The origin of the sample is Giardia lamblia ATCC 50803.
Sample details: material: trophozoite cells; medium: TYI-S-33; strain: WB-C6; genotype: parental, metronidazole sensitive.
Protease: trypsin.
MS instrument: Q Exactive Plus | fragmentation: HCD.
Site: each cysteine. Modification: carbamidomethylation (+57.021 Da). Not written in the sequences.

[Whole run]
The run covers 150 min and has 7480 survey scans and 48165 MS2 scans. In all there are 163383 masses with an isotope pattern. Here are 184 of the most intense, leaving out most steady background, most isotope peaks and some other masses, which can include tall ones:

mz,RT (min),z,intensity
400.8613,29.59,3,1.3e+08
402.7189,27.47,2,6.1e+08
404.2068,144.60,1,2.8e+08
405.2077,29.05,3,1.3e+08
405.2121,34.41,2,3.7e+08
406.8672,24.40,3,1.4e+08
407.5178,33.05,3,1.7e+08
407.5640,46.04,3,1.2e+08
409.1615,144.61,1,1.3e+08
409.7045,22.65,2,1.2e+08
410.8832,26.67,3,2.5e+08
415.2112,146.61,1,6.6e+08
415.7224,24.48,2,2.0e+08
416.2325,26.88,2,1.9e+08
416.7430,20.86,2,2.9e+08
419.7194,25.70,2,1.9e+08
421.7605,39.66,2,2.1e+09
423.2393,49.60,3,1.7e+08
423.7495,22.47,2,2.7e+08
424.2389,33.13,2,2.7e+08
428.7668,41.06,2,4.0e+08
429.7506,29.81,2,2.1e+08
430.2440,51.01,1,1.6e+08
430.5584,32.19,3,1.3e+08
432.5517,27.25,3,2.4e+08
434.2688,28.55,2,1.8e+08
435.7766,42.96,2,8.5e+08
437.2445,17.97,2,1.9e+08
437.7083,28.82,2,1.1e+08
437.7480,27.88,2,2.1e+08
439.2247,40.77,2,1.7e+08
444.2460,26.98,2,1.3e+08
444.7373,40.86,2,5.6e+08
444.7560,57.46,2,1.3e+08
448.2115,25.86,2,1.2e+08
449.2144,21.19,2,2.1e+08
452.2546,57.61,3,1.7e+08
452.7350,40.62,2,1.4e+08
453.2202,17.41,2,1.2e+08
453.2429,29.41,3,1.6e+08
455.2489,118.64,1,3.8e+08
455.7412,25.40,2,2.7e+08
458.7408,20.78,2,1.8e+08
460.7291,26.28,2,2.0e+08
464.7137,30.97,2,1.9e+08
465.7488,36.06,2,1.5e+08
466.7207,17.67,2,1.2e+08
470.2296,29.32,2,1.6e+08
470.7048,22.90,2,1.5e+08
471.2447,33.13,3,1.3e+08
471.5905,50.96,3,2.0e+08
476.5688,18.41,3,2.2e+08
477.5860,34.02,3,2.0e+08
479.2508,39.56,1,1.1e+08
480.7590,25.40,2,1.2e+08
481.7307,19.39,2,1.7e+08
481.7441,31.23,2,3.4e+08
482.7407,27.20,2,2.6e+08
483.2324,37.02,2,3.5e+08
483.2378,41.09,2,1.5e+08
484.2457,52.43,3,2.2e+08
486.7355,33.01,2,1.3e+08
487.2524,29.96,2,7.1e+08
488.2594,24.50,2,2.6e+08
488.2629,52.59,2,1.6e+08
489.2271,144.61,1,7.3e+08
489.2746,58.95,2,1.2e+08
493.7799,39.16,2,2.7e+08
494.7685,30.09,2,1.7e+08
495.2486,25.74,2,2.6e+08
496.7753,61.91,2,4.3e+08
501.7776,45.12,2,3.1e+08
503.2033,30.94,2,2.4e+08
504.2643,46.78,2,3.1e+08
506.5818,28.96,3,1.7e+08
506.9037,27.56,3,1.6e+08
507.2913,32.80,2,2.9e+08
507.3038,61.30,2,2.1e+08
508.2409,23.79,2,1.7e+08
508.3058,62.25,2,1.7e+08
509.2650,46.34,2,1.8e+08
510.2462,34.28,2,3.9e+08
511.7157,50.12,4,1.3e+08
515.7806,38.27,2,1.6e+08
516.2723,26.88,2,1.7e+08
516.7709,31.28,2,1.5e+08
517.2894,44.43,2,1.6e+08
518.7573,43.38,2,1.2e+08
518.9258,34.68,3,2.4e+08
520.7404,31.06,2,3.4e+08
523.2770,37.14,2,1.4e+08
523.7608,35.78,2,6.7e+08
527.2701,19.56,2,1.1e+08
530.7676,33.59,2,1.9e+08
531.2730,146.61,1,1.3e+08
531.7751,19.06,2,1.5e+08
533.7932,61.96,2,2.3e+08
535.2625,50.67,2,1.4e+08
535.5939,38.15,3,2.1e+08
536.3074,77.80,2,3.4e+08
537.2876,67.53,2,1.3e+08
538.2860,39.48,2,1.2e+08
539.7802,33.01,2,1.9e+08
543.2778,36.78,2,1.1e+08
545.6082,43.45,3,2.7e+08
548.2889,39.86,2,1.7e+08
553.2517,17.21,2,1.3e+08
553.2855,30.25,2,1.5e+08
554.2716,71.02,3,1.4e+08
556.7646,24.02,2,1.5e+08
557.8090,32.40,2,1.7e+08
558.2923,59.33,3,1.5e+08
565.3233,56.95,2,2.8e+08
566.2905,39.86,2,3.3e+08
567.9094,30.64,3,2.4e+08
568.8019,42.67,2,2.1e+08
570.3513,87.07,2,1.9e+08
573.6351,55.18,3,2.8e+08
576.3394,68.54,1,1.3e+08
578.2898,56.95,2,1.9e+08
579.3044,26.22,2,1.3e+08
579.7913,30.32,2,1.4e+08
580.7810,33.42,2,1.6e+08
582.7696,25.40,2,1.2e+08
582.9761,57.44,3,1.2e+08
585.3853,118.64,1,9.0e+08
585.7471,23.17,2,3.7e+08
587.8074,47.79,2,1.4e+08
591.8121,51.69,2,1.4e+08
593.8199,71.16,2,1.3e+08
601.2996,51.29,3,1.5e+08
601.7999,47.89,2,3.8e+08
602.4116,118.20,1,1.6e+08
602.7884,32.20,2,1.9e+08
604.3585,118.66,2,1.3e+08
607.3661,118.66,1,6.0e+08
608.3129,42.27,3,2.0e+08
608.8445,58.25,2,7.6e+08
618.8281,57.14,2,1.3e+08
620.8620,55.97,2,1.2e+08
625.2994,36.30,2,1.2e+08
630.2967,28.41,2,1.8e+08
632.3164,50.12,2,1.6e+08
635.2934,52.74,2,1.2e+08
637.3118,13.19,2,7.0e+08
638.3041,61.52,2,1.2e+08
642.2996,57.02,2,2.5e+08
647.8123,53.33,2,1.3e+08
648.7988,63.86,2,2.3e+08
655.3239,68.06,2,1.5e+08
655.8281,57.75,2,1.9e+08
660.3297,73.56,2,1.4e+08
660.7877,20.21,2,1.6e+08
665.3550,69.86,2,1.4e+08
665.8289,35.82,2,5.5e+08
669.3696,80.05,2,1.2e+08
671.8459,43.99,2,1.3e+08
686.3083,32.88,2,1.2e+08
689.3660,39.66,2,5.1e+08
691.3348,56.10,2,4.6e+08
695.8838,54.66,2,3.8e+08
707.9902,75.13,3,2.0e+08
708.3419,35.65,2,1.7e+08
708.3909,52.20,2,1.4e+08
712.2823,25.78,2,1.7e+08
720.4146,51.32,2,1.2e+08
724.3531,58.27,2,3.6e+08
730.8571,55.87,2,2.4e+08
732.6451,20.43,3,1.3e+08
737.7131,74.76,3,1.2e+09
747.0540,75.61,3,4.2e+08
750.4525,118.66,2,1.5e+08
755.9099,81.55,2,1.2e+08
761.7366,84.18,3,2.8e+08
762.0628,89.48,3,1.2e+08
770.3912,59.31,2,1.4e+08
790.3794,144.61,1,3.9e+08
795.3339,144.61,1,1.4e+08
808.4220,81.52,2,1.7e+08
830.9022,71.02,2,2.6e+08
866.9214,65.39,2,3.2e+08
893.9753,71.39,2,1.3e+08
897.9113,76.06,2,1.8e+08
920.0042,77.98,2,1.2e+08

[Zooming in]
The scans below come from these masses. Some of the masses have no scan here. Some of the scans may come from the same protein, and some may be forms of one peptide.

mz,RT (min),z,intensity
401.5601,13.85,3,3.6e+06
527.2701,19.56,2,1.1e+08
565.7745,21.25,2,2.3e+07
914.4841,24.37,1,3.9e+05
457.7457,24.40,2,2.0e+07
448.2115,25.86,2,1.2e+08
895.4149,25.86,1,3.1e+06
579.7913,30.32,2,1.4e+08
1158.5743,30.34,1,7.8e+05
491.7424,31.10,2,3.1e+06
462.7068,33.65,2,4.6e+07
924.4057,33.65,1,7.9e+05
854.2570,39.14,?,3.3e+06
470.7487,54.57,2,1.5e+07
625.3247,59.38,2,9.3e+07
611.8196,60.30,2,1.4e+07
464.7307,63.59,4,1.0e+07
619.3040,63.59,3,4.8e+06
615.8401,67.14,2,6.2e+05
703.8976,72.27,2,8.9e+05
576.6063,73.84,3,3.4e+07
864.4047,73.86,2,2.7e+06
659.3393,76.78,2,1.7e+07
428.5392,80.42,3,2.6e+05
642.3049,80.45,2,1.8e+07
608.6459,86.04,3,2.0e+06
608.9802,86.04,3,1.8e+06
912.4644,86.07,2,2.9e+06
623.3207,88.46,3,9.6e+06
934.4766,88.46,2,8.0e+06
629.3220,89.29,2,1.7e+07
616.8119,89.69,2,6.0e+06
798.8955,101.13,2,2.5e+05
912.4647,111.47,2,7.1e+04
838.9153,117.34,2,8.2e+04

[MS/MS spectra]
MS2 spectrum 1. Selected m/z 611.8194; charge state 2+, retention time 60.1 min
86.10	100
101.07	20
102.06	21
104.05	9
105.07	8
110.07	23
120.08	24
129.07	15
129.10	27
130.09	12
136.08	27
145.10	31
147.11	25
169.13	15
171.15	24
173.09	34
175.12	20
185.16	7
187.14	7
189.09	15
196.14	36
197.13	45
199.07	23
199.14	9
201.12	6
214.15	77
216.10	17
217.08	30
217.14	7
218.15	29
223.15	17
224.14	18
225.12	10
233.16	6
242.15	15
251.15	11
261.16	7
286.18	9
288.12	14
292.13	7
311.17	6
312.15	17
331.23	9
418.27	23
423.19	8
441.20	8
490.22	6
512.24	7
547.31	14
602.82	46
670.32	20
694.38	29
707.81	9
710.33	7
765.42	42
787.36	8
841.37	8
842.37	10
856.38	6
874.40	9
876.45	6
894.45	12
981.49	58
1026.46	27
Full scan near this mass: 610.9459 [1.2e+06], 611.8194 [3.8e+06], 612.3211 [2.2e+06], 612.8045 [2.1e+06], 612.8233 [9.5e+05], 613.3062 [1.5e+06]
Ions assigned: 147.11 y1, 218.15 y2, 331.23 y3, 418.27 y4, 547.31 y5, 694.38 y6, 765.42 y7, 894.45 y8, 981.49 y9, 242.15 b2, 129.10 y1-H2O, 130.09 y1-NH3, 201.12 y2-NH3, 876.45 y8-H2O, 224.14 b2-H2O, 225.12 b2-NH3, 311.17 b3-H2O, 312.15 b3-NH3, 441.20 b4-NH3, 512.24 b5-NH3, 787.36 b7-H2O, 874.40 b8-H2O, 101.07 a1, 214.15 a2, 602.82 precursor-H2O²⁺, 189.09 int SE-CO, 199.07 int SE-H2O, 217.08 int SE, 288.12 int SEA, 86.10 imm. L/I, 102.06 imm. E, 120.08 imm. F
Top hit: QISEAFESIAK
Estimated probability: 99%

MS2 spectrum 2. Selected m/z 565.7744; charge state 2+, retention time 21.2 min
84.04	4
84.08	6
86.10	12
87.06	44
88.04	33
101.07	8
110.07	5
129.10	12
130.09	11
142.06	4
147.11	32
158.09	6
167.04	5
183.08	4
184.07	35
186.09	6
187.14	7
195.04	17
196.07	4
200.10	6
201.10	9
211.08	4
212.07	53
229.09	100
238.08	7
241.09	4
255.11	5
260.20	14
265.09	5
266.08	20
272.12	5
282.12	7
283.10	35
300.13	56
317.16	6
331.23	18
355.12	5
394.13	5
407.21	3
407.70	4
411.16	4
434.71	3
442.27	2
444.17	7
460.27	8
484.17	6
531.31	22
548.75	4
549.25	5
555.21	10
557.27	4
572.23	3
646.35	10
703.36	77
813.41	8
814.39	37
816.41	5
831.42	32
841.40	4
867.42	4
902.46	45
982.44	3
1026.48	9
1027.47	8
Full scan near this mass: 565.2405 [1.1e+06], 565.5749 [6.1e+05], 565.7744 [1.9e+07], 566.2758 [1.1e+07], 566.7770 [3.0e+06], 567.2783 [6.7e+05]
Ions assigned: 147.11 y1, 260.20 y2, 331.23 y3, 460.27 y4, 531.31 y5, 703.36 y7, 831.42 y8, 902.46 y9, 229.09 b2, 300.13 b3, 129.10 y1-H2O, 130.09 y1-NH3, 442.27 y4-H2O, 813.41 y8-H2O, 814.39 y8-NH3, 407.21 y8-H2O²⁺, 407.70 y8-NH3²⁺, 211.08 b2-H2O, 212.07 b2-NH3, 282.12 b3-H2O, 283.10 b3-NH3, 411.16 b4-NH3, 87.06 a1, 201.10 a2, 557.27 precursor-NH3²⁺, 158.09 int NA-CO, 186.09 int NA, 200.10 int AQ, 272.12 int AEA, 84.04 imm. E-H2O, 84.08 imm. K-NH3, 86.10 imm. L/I, 88.04 imm. D, 101.07 imm. Q
Top hit: NNAQGDAEALK
Estimated probability: 99%

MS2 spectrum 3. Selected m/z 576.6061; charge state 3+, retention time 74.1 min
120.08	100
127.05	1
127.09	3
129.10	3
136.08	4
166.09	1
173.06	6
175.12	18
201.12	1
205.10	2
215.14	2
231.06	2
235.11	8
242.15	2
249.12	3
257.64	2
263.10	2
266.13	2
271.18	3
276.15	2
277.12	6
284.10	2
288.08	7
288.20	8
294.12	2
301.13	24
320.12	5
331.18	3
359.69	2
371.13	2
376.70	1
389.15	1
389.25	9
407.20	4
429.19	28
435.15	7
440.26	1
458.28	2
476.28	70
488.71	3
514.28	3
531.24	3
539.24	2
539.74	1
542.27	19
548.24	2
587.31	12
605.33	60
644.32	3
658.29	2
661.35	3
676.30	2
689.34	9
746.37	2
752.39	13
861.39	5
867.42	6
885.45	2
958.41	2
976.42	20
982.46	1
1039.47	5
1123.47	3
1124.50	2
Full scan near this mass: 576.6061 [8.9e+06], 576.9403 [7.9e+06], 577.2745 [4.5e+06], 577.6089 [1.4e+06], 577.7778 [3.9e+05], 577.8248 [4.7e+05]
Ions assigned: 175.12 y1, 288.20 y2, 389.25 y3, 476.28 y4, 605.33 y5, 752.39 y6, 376.70 y6²⁺, 867.42 y7, 982.46 y8, 1039.47 y9, 301.13 b2, 429.19 b3, 542.27 b4, 689.34 b5, 861.39 b7, 976.42 b8, 488.71 b8²⁺, 1123.47 b9, 271.18 y2-NH3, 458.28 y4-H2O, 587.31 y5-H2O, 958.41 b8-H2O, 514.28 a4, 661.35 a5, 173.06 int GD, 205.10 int FG, 215.14 int TL, 231.06 int DD, 235.11 int DF-CO, 242.15 int QL, 249.12 int FE-CO, 263.10 int DF, 266.13 int HQ, 277.12 int FE, 288.08 int GDD, 320.12 int FGD, 435.15 int FGDD, 120.08 imm. F, 136.08 imm. Y
Top hit: YHQLFGDDFESTLR
Estimated probability: 99%

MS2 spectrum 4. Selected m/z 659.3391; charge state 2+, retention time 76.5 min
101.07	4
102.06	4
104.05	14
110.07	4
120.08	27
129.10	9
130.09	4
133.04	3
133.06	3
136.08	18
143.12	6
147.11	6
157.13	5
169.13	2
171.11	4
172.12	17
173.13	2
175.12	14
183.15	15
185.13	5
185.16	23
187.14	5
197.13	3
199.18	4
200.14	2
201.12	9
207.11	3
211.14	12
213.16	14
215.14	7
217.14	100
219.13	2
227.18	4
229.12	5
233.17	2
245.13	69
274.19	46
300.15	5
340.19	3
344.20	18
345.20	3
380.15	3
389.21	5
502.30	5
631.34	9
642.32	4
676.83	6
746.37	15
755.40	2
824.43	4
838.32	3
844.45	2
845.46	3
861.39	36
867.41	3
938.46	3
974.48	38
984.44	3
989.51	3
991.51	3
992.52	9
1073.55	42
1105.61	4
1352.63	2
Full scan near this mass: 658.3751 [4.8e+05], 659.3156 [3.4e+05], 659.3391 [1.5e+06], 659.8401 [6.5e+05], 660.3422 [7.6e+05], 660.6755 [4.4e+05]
Ions assigned: 175.12 y1, 274.19 y2, 389.21 y3, 502.30 y4, 631.34 y5, 746.37 y6, 861.39 y7, 974.48 y8, 1073.55 y9, 245.13 b2, 344.20 b3, 217.14 a2, 185.16 int IV-CO, 201.12 int LD-CO, 213.16 int IV, 229.12 int LD, 102.06 imm. E, 104.05 imm. M
Top hit: MIVLDDEIDVR
Estimated probability: 99%

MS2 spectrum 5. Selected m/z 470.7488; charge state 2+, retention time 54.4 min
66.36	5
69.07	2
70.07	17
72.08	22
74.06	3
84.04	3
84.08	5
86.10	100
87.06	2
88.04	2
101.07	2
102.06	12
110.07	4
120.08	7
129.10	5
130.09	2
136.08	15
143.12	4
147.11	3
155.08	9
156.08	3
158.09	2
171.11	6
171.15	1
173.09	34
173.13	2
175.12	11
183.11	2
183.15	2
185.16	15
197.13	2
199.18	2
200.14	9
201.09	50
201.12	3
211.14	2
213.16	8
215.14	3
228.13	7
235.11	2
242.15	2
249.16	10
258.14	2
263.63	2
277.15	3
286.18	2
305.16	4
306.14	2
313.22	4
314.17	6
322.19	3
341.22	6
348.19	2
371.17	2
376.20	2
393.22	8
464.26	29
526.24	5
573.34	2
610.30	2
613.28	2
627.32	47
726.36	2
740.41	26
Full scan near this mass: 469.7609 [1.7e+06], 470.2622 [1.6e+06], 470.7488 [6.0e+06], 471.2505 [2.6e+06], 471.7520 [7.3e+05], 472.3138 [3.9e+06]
Ions assigned: 175.12 y1, 322.19 y2, 393.22 y3, 464.26 y4, 627.32 y5, 740.41 y6, 201.09 b2, 314.17 b3, 158.09 y1-NH3, 305.16 y2-NH3, 376.20 y3-NH3, 610.30 y5-NH3, 173.09 a2, 286.18 a3, 235.11 int YA, 249.16 int IY-CO, 277.15 int IY, 306.14 int YAA, 348.19 int IYA, 84.04 imm. E-H2O, 86.10 imm. L/I, 102.06 imm. E, 120.08 imm. F, 136.08 imm. Y
Top hit: AEIYAAFR
Estimated probability: 99%

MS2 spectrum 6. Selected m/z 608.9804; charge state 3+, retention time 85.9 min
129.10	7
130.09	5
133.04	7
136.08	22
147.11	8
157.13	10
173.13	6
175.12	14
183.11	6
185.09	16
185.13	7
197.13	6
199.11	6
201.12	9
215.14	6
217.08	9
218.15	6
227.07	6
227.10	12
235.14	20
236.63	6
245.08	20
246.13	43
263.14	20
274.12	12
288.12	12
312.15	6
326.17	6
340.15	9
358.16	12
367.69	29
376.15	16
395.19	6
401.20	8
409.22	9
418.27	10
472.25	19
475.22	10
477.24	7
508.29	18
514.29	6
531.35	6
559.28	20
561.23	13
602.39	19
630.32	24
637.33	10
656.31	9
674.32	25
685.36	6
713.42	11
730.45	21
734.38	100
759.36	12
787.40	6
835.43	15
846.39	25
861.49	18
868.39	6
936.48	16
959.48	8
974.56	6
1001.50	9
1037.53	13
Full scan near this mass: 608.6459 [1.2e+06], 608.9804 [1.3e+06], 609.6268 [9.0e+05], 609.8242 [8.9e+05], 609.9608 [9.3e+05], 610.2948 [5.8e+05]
Ions assigned: 175.12 y1, 409.22 y3, 508.29 y4, 637.33 y5, 734.38 y6, 367.69 y6²⁺, 835.43 y7, 936.48 y8, 1037.53 y9, 274.12 b2, 561.23 b5, 674.32 b6, 787.40 b7, 656.31 b6-H2O, 133.04 a1, 246.13 a2, 157.13 int AL-CO, 185.13 int AL, 197.13 int LT-H2O, 199.11 int TP, 215.14 int LT, 217.08 int TD, 227.10 int PE, 235.14 int VY-CO, 263.14 int VY, 288.12 int TDA, 326.17 int PEV, 401.20 int LTDA, 136.08 imm. Y
Top hit: CLTDALLTTTPEVYAR via the M+1 peak
Estimated probability: 99%

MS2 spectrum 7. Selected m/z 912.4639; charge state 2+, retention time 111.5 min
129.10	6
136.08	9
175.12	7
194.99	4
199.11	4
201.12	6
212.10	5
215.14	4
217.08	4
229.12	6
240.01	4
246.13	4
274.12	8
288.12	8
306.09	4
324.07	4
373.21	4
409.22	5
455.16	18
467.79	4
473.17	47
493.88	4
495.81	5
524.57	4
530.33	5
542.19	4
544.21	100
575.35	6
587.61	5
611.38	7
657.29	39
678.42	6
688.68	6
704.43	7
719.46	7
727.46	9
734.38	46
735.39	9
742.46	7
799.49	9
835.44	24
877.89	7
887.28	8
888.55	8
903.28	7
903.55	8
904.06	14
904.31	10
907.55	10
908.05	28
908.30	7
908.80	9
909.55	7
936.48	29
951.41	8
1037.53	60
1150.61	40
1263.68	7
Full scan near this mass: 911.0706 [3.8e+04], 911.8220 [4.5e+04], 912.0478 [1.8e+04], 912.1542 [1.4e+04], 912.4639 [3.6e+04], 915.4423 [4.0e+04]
Ions assigned: 175.12 y1, 409.22 y3, 734.38 y6, 835.44 y7, 936.48 y8, 1037.53 y9, 1150.61 y10, 1263.68 y11, 274.12 b2, 246.13 a2, 288.12 int TDA, 136.08 imm. Y
Top hit: CLTDALLTTTPEVYAR
Estimated probability: 99%

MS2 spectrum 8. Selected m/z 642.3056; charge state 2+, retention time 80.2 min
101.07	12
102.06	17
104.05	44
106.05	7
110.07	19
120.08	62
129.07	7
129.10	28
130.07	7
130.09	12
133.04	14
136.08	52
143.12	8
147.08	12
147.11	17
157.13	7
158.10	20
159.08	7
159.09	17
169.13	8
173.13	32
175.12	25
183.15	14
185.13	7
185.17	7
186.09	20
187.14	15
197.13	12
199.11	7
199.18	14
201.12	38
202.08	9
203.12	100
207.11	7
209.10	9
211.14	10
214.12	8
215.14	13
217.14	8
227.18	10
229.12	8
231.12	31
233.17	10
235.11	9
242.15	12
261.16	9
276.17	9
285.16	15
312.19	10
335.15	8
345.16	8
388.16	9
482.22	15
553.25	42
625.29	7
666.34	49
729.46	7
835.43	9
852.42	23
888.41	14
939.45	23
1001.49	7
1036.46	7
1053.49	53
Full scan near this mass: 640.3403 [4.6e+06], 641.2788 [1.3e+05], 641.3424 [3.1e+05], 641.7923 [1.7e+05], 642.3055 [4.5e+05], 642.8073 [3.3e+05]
Ions assigned: 175.12 y1, 335.15 y2, 482.22 y3, 553.25 y4, 666.34 y5, 852.42 y6, 939.45 y7, 1053.49 y8, 231.12 b2, 345.16 b3, 1036.46 y8-NH3, 203.12 a2, 157.13 int LA-CO, 185.13 int LA, 202.08 int NS, 214.12 int VN, 388.16 int NSW, 104.05 imm. M, 120.08 imm. F, 133.04 imm. C(cam), 159.09 imm. W
Top hit: MVNSWLAFCR
Estimated probability: 99%

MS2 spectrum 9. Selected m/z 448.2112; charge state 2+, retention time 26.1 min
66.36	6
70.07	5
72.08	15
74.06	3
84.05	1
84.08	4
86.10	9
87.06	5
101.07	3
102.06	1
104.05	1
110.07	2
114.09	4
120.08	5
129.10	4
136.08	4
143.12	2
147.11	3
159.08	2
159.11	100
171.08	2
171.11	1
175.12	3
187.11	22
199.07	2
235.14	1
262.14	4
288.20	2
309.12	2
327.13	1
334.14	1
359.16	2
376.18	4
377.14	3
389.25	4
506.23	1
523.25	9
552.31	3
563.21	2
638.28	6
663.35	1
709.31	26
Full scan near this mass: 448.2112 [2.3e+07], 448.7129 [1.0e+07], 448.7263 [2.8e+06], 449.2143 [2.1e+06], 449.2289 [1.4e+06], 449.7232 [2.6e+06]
Ions assigned: 147.11 y1, 262.14 y2, 376.18 y3, 523.25 y4, 638.28 y5, 709.31 y6, 187.11 b2, 129.10 y1-H2O, 359.16 y3-NH3, 506.23 y4-NH3, 159.11 a2, 143.12 int VA-CO, 171.11 int VA, 334.14 int ADF, 377.14 int DFN, 72.08 imm. V, 84.08 imm. K-NH3, 87.06 imm. N, 120.08 imm. F
Top hit: SVADFNDK
Estimated probability: 99%

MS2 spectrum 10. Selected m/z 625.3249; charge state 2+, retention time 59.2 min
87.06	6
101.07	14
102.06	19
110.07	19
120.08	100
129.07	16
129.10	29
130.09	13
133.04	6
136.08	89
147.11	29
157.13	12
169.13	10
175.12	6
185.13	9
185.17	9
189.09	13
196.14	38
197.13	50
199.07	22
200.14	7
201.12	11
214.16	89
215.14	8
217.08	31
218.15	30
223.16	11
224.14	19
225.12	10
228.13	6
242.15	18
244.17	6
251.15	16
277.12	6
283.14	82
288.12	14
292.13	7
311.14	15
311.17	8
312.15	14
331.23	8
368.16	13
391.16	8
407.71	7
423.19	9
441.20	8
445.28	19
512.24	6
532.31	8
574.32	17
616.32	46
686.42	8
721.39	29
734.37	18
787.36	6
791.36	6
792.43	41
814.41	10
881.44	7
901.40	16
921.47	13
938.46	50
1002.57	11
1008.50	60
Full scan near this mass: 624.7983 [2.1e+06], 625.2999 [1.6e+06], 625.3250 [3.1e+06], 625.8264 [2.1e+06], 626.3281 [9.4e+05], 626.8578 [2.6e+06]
Ions assigned: 147.11 y1, 218.15 y2, 331.23 y3, 445.28 y4, 574.32 y5, 721.39 y6, 792.43 y7, 921.47 y8, 1008.50 y9, 242.15 b2, 129.10 y1-H2O, 130.09 y1-NH3, 200.14 y2-H2O, 201.12 y2-NH3, 224.14 b2-H2O, 225.12 b2-NH3, 311.17 b3-H2O, 312.15 b3-NH3, 441.20 b4-NH3, 512.24 b5-NH3, 787.36 b7-H2O, 901.40 b8-H2O, 101.07 a1, 214.16 a2, 616.32 precursor-H2O²⁺, 157.13 int IA-CO, 185.13 int IA, 189.09 int SE-CO, 199.07 int SE-H2O, 217.08 int SE, 228.13 int NI, 277.12 int FE, 288.12 int SEA, 391.16 int FEN, 87.06 imm. N, 102.06 imm. E, 120.08 imm. F
Top hit: QISEAFENIAK
Estimated probability: 50%
Close rivals: QISEAFENLAK 50%
The sequence fits with Ile and with Leu.

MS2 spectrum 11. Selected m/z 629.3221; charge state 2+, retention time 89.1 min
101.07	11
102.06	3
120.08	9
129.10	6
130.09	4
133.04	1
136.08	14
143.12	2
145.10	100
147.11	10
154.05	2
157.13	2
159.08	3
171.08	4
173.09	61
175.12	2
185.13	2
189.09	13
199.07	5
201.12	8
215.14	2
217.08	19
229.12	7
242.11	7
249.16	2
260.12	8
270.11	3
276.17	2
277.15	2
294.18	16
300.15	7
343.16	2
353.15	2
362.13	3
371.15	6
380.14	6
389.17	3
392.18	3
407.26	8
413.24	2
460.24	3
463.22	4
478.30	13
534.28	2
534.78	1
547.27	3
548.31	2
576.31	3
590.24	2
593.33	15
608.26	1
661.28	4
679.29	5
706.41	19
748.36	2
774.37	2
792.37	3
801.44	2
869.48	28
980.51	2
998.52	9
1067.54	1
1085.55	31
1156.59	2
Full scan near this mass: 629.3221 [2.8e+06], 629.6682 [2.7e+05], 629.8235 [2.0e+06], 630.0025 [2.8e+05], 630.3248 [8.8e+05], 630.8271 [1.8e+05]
Ions assigned: 147.11 y1, 294.18 y2, 407.26 y3, 478.30 y4, 593.33 y5, 706.41 y6, 869.48 y7, 998.52 y8, 1085.55 y9, 1156.59 y10, 173.09 b2, 260.12 b3, 389.17 b4, 129.10 y1-H2O, 130.09 y1-NH3, 276.17 y2-H2O, 277.15 y2-NH3, 576.31 y5-NH3, 980.51 y8-H2O, 1067.54 y9-H2O, 242.11 b3-H2O, 371.15 b4-H2O, 145.10 a2, 157.13 int AL-CO, 159.08 int AS, 185.13 int AL, 189.09 int SE-CO, 199.07 int SE-H2O, 201.12 int LD-CO, 217.08 int SE, 229.12 int LD, 300.15 int LDA, 362.13 int SEY-H2O, 380.14 int SEY, 392.18 int YLD, 463.22 int YLDA, 102.06 imm. E, 120.08 imm. F, 136.08 imm. Y
Top hit: TASEYLDALFK
Estimated probability: 99%

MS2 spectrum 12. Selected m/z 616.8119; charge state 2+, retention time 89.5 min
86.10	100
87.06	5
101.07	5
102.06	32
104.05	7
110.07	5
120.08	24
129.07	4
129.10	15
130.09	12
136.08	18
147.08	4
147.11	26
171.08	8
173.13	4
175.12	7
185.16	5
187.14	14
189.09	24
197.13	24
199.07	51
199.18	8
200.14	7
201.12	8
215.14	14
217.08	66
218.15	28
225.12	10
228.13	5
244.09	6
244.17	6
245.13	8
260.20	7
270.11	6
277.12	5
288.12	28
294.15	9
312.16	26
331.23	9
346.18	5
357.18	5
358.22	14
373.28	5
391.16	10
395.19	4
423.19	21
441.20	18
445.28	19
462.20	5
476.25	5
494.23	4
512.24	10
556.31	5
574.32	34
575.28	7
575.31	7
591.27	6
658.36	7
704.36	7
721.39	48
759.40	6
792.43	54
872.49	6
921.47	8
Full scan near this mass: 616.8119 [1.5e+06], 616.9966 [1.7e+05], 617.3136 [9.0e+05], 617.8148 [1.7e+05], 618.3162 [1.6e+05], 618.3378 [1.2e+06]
Ions assigned: 147.11 y1, 218.15 y2, 331.23 y3, 445.28 y4, 574.32 y5, 721.39 y6, 792.43 y7, 921.47 y8, 225.12 b2, 312.16 b3, 441.20 b4, 512.24 b5, 129.10 y1-H2O, 130.09 y1-NH3, 200.14 y2-H2O, 201.12 y2-NH3, 556.31 y5-H2O, 704.36 y6-NH3, 294.15 b3-H2O, 423.19 b4-H2O, 494.23 b5-H2O, 197.13 a2, 189.09 int SE-CO, 199.07 int SE-H2O, 217.08 int SE, 228.13 int NI, 244.09 int EN, 270.11 int SEA-H2O, 277.12 int FE, 288.12 int SEA, 357.18 int ENI, 391.16 int FEN, 462.20 int AFEN, 86.10 imm. L/I, 87.06 imm. N, 101.07 imm. Q, 102.06 imm. E, 120.08 imm. F
Top hit: (-17.03)-QISEAFENIAK
Estimated probability: 50%
Close rivals: (-17.03)-QISEAFENLAK 50%
The sequence fits with Ile and with Leu.

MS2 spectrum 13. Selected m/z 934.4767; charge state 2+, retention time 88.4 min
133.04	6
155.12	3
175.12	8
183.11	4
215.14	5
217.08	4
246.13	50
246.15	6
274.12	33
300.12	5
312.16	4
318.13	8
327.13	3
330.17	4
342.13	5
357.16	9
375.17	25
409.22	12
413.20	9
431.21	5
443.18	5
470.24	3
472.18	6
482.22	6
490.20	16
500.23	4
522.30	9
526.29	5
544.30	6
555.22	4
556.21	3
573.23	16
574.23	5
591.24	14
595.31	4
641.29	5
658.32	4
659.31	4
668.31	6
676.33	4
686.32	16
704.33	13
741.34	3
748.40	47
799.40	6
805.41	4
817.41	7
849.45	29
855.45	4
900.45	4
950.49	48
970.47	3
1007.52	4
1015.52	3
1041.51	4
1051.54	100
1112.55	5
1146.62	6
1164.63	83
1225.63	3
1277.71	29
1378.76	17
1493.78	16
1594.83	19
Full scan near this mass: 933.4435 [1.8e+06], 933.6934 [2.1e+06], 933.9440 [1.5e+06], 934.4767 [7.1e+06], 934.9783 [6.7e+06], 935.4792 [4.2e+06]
Ions assigned: 175.12 y1, 246.15 y2, 409.22 y3, 522.30 y4, 748.40 y6, 849.45 y7, 950.49 y8, 1051.54 y9, 1164.63 y10, 1277.71 y11, 1378.76 y12, 1493.78 y13, 1594.83 y14, 274.12 b2, 375.17 b3, 490.20 b4, 591.24 b5, 704.33 b6, 817.41 b7, 1146.62 y10-H2O, 357.16 b3-H2O, 472.18 b4-H2O, 573.23 b5-H2O, 686.32 b6-H2O, 799.40 b7-H2O, 900.45 b8-H2O, 133.04 a1, 246.13 a2, 676.33 a6, 215.14 int LT, 217.08 int TD, 300.12 int TDT-H2O, 318.13 int TDT, 431.21 int LTDT
Top hit: CLTDTLLTTTPEIYAR
Estimated probability: 99%

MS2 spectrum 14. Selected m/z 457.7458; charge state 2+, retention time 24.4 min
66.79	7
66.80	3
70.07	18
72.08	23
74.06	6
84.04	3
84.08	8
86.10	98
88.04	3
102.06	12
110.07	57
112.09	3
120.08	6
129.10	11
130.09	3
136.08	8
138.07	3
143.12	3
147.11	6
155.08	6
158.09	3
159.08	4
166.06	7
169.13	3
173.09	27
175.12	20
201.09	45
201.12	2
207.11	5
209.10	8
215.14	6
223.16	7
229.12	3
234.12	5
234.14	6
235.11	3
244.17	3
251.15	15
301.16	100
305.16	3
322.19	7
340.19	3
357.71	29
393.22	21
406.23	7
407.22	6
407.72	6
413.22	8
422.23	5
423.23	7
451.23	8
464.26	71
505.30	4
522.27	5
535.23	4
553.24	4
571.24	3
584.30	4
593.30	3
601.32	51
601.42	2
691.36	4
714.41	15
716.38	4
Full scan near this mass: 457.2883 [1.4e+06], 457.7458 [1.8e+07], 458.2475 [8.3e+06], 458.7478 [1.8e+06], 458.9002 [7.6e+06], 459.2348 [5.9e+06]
Ions assigned: 175.12 y1, 322.19 y2, 393.22 y3, 464.26 y4, 601.32 y5, 301.16 y5²⁺, 714.41 y6, 357.71 y6²⁺, 422.23 y7²⁺, 201.09 b2, 451.23 b4, 522.27 b5, 593.30 b6, 158.09 y1-NH3, 305.16 y2-NH3, 584.30 y5-NH3, 413.22 y7-H2O²⁺, 173.09 a2, 423.23 a4, 209.10 int HA, 223.16 int IH-CO, 251.15 int IH, 84.04 imm. E-H2O, 86.10 imm. L/I, 102.06 imm. E, 110.07 imm. H, 112.09 imm. R-NH3, 120.08 imm. F
Top hit: AEIHAAFR
Estimated probability: 99%

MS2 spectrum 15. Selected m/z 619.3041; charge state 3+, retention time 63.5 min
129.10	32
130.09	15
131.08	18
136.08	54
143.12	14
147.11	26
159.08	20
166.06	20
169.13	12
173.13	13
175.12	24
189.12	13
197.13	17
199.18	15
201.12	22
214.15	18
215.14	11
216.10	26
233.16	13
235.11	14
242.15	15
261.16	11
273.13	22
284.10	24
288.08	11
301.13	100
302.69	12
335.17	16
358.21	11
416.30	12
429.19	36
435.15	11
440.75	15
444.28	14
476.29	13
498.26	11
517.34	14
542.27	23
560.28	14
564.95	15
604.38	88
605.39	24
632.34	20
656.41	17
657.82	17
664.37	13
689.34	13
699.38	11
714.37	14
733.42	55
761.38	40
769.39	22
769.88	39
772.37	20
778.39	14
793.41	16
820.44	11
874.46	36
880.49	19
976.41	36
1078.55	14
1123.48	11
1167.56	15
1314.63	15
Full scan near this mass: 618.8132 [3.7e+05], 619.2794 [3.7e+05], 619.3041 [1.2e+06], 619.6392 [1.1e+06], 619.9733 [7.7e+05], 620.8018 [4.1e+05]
Compared with scan 3, this peptide measures about 128.09 Da heavier. Recurring here: that scan's b2, b3, b4, b5, b8 and b9. Moved by the same mass: scan 3's y2 to 416.30 (y3 here), y3 to 517.34 (y4 here), y4 to 604.38 (y5 here), y5 to 733.42 (y6 here), y6 to 880.49 (y7 here).
Ions assigned: 147.11 y1, 416.30 y3, 517.34 y4, 604.38 y5, 302.69 y5²⁺, 733.42 y6, 880.49 y7, 440.75 y7²⁺, 498.26 y8²⁺, 1167.56 y10, 1314.63 y11, 657.82 y11²⁺, 714.37 y12²⁺, 778.39 y13²⁺, 564.95 y14³⁺, 301.13 b2, 429.19 b3, 542.27 b4, 689.34 b5, 976.41 b8, 1123.48 b9, 129.10 y1-H2O, 130.09 y1-NH3, 358.21 y6-H2O²⁺, 769.39 y13-H2O²⁺, 769.88 y13-NH3²⁺, 273.13 a2, 197.13 int TL-H2O, 214.15 int QL-CO, 215.14 int TL, 233.16 int LF-CO, 242.15 int QL, 261.16 int LF, 288.08 int GDD, 435.15 int FGDD, 136.08 imm. Y
Top hit: YHQLFGDDFESTLRK
Estimated probability: 99%

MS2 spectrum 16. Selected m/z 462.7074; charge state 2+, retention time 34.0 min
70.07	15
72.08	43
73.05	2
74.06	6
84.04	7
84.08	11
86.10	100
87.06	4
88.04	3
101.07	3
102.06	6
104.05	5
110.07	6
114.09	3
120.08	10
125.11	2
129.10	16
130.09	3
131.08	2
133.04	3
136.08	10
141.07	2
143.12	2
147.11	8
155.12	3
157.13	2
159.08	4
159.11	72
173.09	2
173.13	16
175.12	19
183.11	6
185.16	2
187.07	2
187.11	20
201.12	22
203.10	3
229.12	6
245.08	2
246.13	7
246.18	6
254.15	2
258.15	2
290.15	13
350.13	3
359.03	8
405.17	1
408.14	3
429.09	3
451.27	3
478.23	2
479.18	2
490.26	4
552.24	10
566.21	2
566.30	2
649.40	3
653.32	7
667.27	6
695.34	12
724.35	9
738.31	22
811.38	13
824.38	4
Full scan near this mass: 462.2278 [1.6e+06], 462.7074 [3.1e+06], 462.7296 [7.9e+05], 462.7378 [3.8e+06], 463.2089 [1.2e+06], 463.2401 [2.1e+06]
Ions assigned: 175.12 y1, 290.15 y2, 405.17 y3, 552.24 y4, 667.27 y5, 738.31 y6, 187.11 b2, 258.15 b3, 159.11 a2, 72.08 imm. V, 88.04 imm. D, 120.08 imm. F
Top hit: SVADFDDR
Estimated probability: 99%

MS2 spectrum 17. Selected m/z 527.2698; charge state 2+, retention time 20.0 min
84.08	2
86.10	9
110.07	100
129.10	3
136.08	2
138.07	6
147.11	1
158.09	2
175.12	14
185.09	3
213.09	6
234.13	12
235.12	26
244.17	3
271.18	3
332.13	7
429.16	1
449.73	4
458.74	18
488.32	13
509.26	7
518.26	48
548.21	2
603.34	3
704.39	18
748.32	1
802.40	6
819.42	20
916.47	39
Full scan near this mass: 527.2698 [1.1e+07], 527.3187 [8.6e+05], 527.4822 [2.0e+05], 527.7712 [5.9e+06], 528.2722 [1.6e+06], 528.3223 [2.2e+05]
Ions assigned: 175.12 y1, 488.32 y4, 603.34 y5, 704.39 y6, 819.42 y7, 916.47 y8, 458.74 y8²⁺, 235.12 b2, 158.09 y1-NH3, 271.18 y2-NH3, 802.40 y7-NH3, 449.73 y8-H2O²⁺, 332.13 b3-H2O, 548.21 b5-H2O, 748.32 b7-H2O, 518.26 precursor-H2O²⁺, 185.09 int PD-CO, 213.09 int PD, 429.16 int PDTD, 86.10 imm. L/I, 110.07 imm. H
Top hit: HPDTDTVIR
Estimated probability: 99%

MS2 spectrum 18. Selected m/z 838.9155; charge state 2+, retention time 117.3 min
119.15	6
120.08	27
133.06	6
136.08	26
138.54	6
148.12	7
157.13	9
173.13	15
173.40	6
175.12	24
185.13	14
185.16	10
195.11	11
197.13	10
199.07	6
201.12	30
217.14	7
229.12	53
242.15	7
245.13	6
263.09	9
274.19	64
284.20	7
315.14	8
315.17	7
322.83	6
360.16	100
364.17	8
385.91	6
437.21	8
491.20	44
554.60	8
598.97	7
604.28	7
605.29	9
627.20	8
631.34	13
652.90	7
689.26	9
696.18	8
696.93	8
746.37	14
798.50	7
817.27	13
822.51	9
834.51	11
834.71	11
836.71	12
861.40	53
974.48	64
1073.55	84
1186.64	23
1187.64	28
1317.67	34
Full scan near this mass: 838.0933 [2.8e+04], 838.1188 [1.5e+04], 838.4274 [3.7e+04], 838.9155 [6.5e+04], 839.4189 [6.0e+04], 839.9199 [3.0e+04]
Compared with scan 4, this peptide measures about 359.15 Da heavier. Shared peaks include scan 4's y1, y2, y5, y6, y7, y8 and y9. Shifted by that mass: scan 4's b2 to 604.28 (b5 here).
Ions assigned: 175.12 y1, 274.19 y2, 631.34 y5, 746.37 y6, 861.40 y7, 974.48 y8, 1073.55 y9, 1186.64 y10, 1317.67 y11, 229.12 b2, 360.16 b3, 491.20 b4, 604.28 b5, 201.12 a2, 217.14 int LM-CO, 245.13 int LM, 263.09 int MM, 1187.64 y10 isotope
Top hit: DLMMIVLDDEIDVR
Estimated probability: 99%

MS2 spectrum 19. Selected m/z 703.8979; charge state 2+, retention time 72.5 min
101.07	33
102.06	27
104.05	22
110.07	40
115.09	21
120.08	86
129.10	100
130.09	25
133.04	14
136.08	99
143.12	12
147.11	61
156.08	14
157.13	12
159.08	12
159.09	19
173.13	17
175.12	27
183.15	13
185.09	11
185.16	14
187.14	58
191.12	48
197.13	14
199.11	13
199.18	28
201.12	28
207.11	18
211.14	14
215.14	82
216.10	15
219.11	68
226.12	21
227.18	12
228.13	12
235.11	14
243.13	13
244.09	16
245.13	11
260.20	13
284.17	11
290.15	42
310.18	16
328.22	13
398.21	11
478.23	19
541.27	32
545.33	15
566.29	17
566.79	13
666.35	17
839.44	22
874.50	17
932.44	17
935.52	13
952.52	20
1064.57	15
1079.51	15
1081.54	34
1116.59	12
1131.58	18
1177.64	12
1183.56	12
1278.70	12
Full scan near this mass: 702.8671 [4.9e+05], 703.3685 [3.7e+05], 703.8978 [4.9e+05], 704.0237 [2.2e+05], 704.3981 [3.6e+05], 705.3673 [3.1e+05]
Ions assigned: 147.11 y1, 310.18 y2, 935.52 y8, 1064.57 y9, 1177.64 y10, 1278.70 y11, 129.10 y1-H2O, 130.09 y1-NH3, 101.07 imm. Q, 102.06 imm. E, 136.08 imm. Y
Top hit: KTIEQALIEAYK
Estimated probability: 50%
Close rivals: KTIEQAIIEAYK 50%
The sequence fits with Ile and with Leu.
Probable second peptide in the scan: AFAYLDNVLNHK, 2+, precursor 702.87. Ions: 219.11 b2, 284.17 y2, 290.15 b3, 398.21 y3, 566.29 b5, 952.52 y8

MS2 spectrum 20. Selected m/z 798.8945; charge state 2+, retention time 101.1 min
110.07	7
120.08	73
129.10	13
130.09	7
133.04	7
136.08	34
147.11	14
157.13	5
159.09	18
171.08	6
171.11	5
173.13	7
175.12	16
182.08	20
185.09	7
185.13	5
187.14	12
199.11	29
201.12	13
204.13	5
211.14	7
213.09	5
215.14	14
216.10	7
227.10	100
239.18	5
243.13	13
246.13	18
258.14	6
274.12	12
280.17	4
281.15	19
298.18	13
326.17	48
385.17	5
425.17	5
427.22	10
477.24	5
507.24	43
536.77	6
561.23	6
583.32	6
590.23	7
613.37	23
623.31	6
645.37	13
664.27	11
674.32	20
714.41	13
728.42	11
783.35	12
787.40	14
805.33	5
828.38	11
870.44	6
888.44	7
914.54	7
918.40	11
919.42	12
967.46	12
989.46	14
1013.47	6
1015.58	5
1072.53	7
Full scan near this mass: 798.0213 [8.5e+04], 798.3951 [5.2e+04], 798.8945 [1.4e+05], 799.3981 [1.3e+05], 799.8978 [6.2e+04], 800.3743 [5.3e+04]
Against scan 7, this peptide measures about 227.14 Da lighter. Recurring here: that scan's b2. Moved by the same mass: scan 7's y3 to 182.08 (y1 here), y6 to 507.24 (y4 here).
Ions assigned: 182.08 y1, 281.15 y2, 507.24 y4, 274.12 b2, 561.23 b5, 674.32 b6, 787.40 b7, 888.44 b8, 870.44 b8-H2O, 1072.53 b10-H2O, 133.04 a1, 246.13 a2, 326.17 int PEV, 427.22 int TPEV, 136.08 imm. Y
Top hit: CLTDALLTTTPEVY
Estimated probability: 99%

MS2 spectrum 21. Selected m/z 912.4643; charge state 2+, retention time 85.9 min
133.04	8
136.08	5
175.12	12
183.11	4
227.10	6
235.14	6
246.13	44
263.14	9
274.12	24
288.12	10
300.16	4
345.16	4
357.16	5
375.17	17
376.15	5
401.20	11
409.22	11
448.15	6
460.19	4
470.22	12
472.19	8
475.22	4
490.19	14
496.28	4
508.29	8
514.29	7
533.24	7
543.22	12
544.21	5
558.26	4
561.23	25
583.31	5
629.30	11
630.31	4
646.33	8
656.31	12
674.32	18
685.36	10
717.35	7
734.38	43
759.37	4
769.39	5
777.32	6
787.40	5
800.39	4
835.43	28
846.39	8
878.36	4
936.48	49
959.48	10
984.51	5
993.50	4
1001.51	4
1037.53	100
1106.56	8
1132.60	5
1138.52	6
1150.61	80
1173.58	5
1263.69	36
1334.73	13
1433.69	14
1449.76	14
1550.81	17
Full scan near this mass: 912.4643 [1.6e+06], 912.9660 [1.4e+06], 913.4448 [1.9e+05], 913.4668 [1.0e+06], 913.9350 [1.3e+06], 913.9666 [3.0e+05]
Same precursor as scan 7, but 26 min earlier. Shared peaks include scan 7's y1, y3, y6, y7, y8, y9, y10 and y11.
Ions assigned: 175.12 y1, 409.22 y3, 508.29 y4, 734.38 y6, 835.43 y7, 936.48 y8, 1037.53 y9, 1150.61 y10, 1263.69 y11, 1334.73 y12, 1449.76 y13, 1550.81 y14, 274.12 b2, 375.17 b3, 490.19 b4, 561.23 b5, 674.32 b6, 787.40 b7, 717.35 y6-NH3, 1132.60 y10-H2O, 357.16 b3-H2O, 472.19 b4-H2O, 543.22 b5-H2O, 656.31 b6-H2O, 769.39 b7-H2O, 133.04 a1, 246.13 a2, 533.24 a5, 646.33 a6, 227.10 int PE, 235.14 int VY-CO, 263.14 int VY, 288.12 int TDA, 401.20 int LTDA, 136.08 imm. Y
Top hit: CLTDALLTTTPEVYAR
Estimated probability: 99%

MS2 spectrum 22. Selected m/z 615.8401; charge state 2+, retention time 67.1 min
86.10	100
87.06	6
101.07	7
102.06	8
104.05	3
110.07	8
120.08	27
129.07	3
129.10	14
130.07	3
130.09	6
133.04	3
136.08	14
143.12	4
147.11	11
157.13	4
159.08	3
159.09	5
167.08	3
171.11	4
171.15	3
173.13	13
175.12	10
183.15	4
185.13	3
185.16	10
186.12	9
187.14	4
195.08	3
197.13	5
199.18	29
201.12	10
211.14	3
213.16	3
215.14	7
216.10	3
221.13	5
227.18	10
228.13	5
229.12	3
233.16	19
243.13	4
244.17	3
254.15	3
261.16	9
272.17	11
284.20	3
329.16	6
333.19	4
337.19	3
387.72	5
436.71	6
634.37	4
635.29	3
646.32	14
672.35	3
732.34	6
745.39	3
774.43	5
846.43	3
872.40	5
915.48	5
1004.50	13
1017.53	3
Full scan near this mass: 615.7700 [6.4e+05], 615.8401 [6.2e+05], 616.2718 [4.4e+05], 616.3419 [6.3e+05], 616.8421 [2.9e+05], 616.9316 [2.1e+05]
Ions assigned: 147.11 y1, 333.19 y2, 646.32 y5, 745.39 y6, 846.43 y7, 1004.50 y9, 227.18 b2, 284.20 b3, 129.10 y1-H2O, 130.09 y1-NH3, 199.18 a2, 86.10 imm. L/I, 102.06 imm. E, 159.09 imm. W
Top hit: LLGTTVPSEWK
Estimated probability: 99%

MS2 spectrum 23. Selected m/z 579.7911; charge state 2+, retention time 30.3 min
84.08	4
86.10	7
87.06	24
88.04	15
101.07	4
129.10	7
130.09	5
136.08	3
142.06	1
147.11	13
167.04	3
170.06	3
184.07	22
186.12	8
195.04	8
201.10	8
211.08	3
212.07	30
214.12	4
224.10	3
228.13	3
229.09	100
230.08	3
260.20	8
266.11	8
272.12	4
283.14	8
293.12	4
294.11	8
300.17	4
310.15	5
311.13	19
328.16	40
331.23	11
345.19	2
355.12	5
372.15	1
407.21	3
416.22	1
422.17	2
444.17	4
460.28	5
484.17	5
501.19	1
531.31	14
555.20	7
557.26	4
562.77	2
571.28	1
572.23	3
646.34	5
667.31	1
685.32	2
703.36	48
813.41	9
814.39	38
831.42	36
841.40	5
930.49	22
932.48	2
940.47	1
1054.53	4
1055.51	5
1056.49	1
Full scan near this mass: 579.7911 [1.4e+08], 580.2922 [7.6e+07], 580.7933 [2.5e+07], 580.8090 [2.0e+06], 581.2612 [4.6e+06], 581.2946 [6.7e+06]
Ions assigned: 147.11 y1, 260.20 y2, 331.23 y3, 460.28 y4, 531.31 y5, 646.34 y6, 703.36 y7, 831.42 y8, 416.22 y8²⁺, 930.49 y9, 229.09 b2, 328.16 b3, 129.10 y1-H2O, 130.09 y1-NH3, 813.41 y8-H2O, 814.39 y8-NH3, 407.21 y8-H2O²⁺, 211.08 b2-H2O, 212.07 b2-NH3, 310.15 b3-H2O, 311.13 b3-NH3, 87.06 a1, 201.10 a2, 300.17 a3, 186.12 int NV-CO, 214.12 int NV, 228.13 int VQ, 272.12 int AEA, 372.15 int QGDA, 84.08 imm. K-NH3, 86.10 imm. L/I, 88.04 imm. D, 101.07 imm. Q
Top hit: NNVQGDAEALK
Estimated probability: 99%

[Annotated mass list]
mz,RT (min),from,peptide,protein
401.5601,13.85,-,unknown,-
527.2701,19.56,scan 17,HPDTDTVIR,Alpha-7.1 giardin (E2RTP6)
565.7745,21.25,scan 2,NNAQGDAEALK,Alpha-7.1 giardin (E2RTP6)
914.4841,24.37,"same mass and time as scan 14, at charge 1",AEIHAAFR,a variant or close relative of Alpha-7.1 giardin (E2RTP6)
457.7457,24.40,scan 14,AEIHAAFR,a variant or close relative of Alpha-7.1 giardin (E2RTP6)
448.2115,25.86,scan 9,SVADFNDK,a variant or close relative of Alpha-7.1 giardin (E2RTP6)
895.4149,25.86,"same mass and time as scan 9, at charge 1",SVADFNDK,a variant or close relative of Alpha-7.1 giardin (E2RTP6)
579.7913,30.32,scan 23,NNVQGDAEALK,a variant or close relative of Alpha-7.1 giardin (E2RTP6)
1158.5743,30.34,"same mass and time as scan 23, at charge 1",NNVQGDAEALK,a variant or close relative of Alpha-7.1 giardin (E2RTP6)
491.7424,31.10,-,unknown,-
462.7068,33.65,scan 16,SVADFDDR,Alpha-7.1 giardin (E2RTP6)
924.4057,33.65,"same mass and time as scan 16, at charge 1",SVADFDDR,Alpha-7.1 giardin (E2RTP6)
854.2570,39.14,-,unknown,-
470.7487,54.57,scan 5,AEIYAAFR,Alpha-7.1 giardin (E2RTP6)
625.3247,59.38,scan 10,QISEAFENIAK (I or L uncertain),a variant or close relative of Alpha-7.1 giardin (E2RTP6)
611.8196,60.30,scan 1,QISEAFESIAK,Alpha-7.1 giardin (E2RTP6)
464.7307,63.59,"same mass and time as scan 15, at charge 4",YHQLFGDDFESTLRK,Alpha-7.1 giardin (E2RTP6)
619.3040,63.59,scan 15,YHQLFGDDFESTLRK,Alpha-7.1 giardin (E2RTP6)
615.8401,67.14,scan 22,LLGTTVPSEWK,Alpha-7.1 giardin (E2RTP6)
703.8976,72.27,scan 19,KTIEQALIEAYK (I or L uncertain),Alpha-7.1 giardin (E2RTP6)
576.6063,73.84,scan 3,YHQLFGDDFESTLR,Alpha-7.1 giardin (E2RTP6)
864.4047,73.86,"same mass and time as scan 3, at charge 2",YHQLFGDDFESTLR,Alpha-7.1 giardin (E2RTP6)
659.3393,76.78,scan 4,MIVLDDEIDVR,Alpha-7.1 giardin (E2RTP6)
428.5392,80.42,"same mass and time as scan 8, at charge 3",MVNSWLAFCR,Alpha-7.1 giardin (E2RTP6)
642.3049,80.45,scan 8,MVNSWLAFCR,Alpha-7.1 giardin (E2RTP6)
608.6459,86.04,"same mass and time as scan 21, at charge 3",CLTDALLTTTPEVYAR,Alpha-7.1 giardin (E2RTP6)
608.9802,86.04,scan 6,CLTDALLTTTPEVYAR via the M+1 peak,Alpha-7.1 giardin (E2RTP6)
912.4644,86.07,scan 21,CLTDALLTTTPEVYAR,Alpha-7.1 giardin (E2RTP6)
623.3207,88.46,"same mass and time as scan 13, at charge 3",CLTDTLLTTTPEIYAR,a variant or close relative of Alpha-7.1 giardin (E2RTP6)
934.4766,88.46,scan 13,CLTDTLLTTTPEIYAR,a variant or close relative of Alpha-7.1 giardin (E2RTP6)
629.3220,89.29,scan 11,TASEYLDALFK,Alpha-7.1 giardin (E2RTP6)
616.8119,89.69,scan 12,(-17.03)-QISEAFENIAK (I or L uncertain),a variant or close relative of Alpha-7.1 giardin (E2RTP6)
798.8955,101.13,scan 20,CLTDALLTTTPEVY,Alpha-7.1 giardin (E2RTP6)
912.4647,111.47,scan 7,CLTDALLTTTPEVYAR,Alpha-7.1 giardin (E2RTP6)
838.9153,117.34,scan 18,DLMMIVLDDEIDVR,Alpha-7.1 giardin (E2RTP6)

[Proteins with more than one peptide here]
- Scans 1, 2, 3, 4, 5, 6, 7, 8, 9, 10, 11, 12, 13, 14, 15, 16, 17, 18, 19, 20, 21, 22 and 23: 20 peptides of Alpha-7.1 giardin (GL50803_00103373, E2RTP6) or of its close relatives.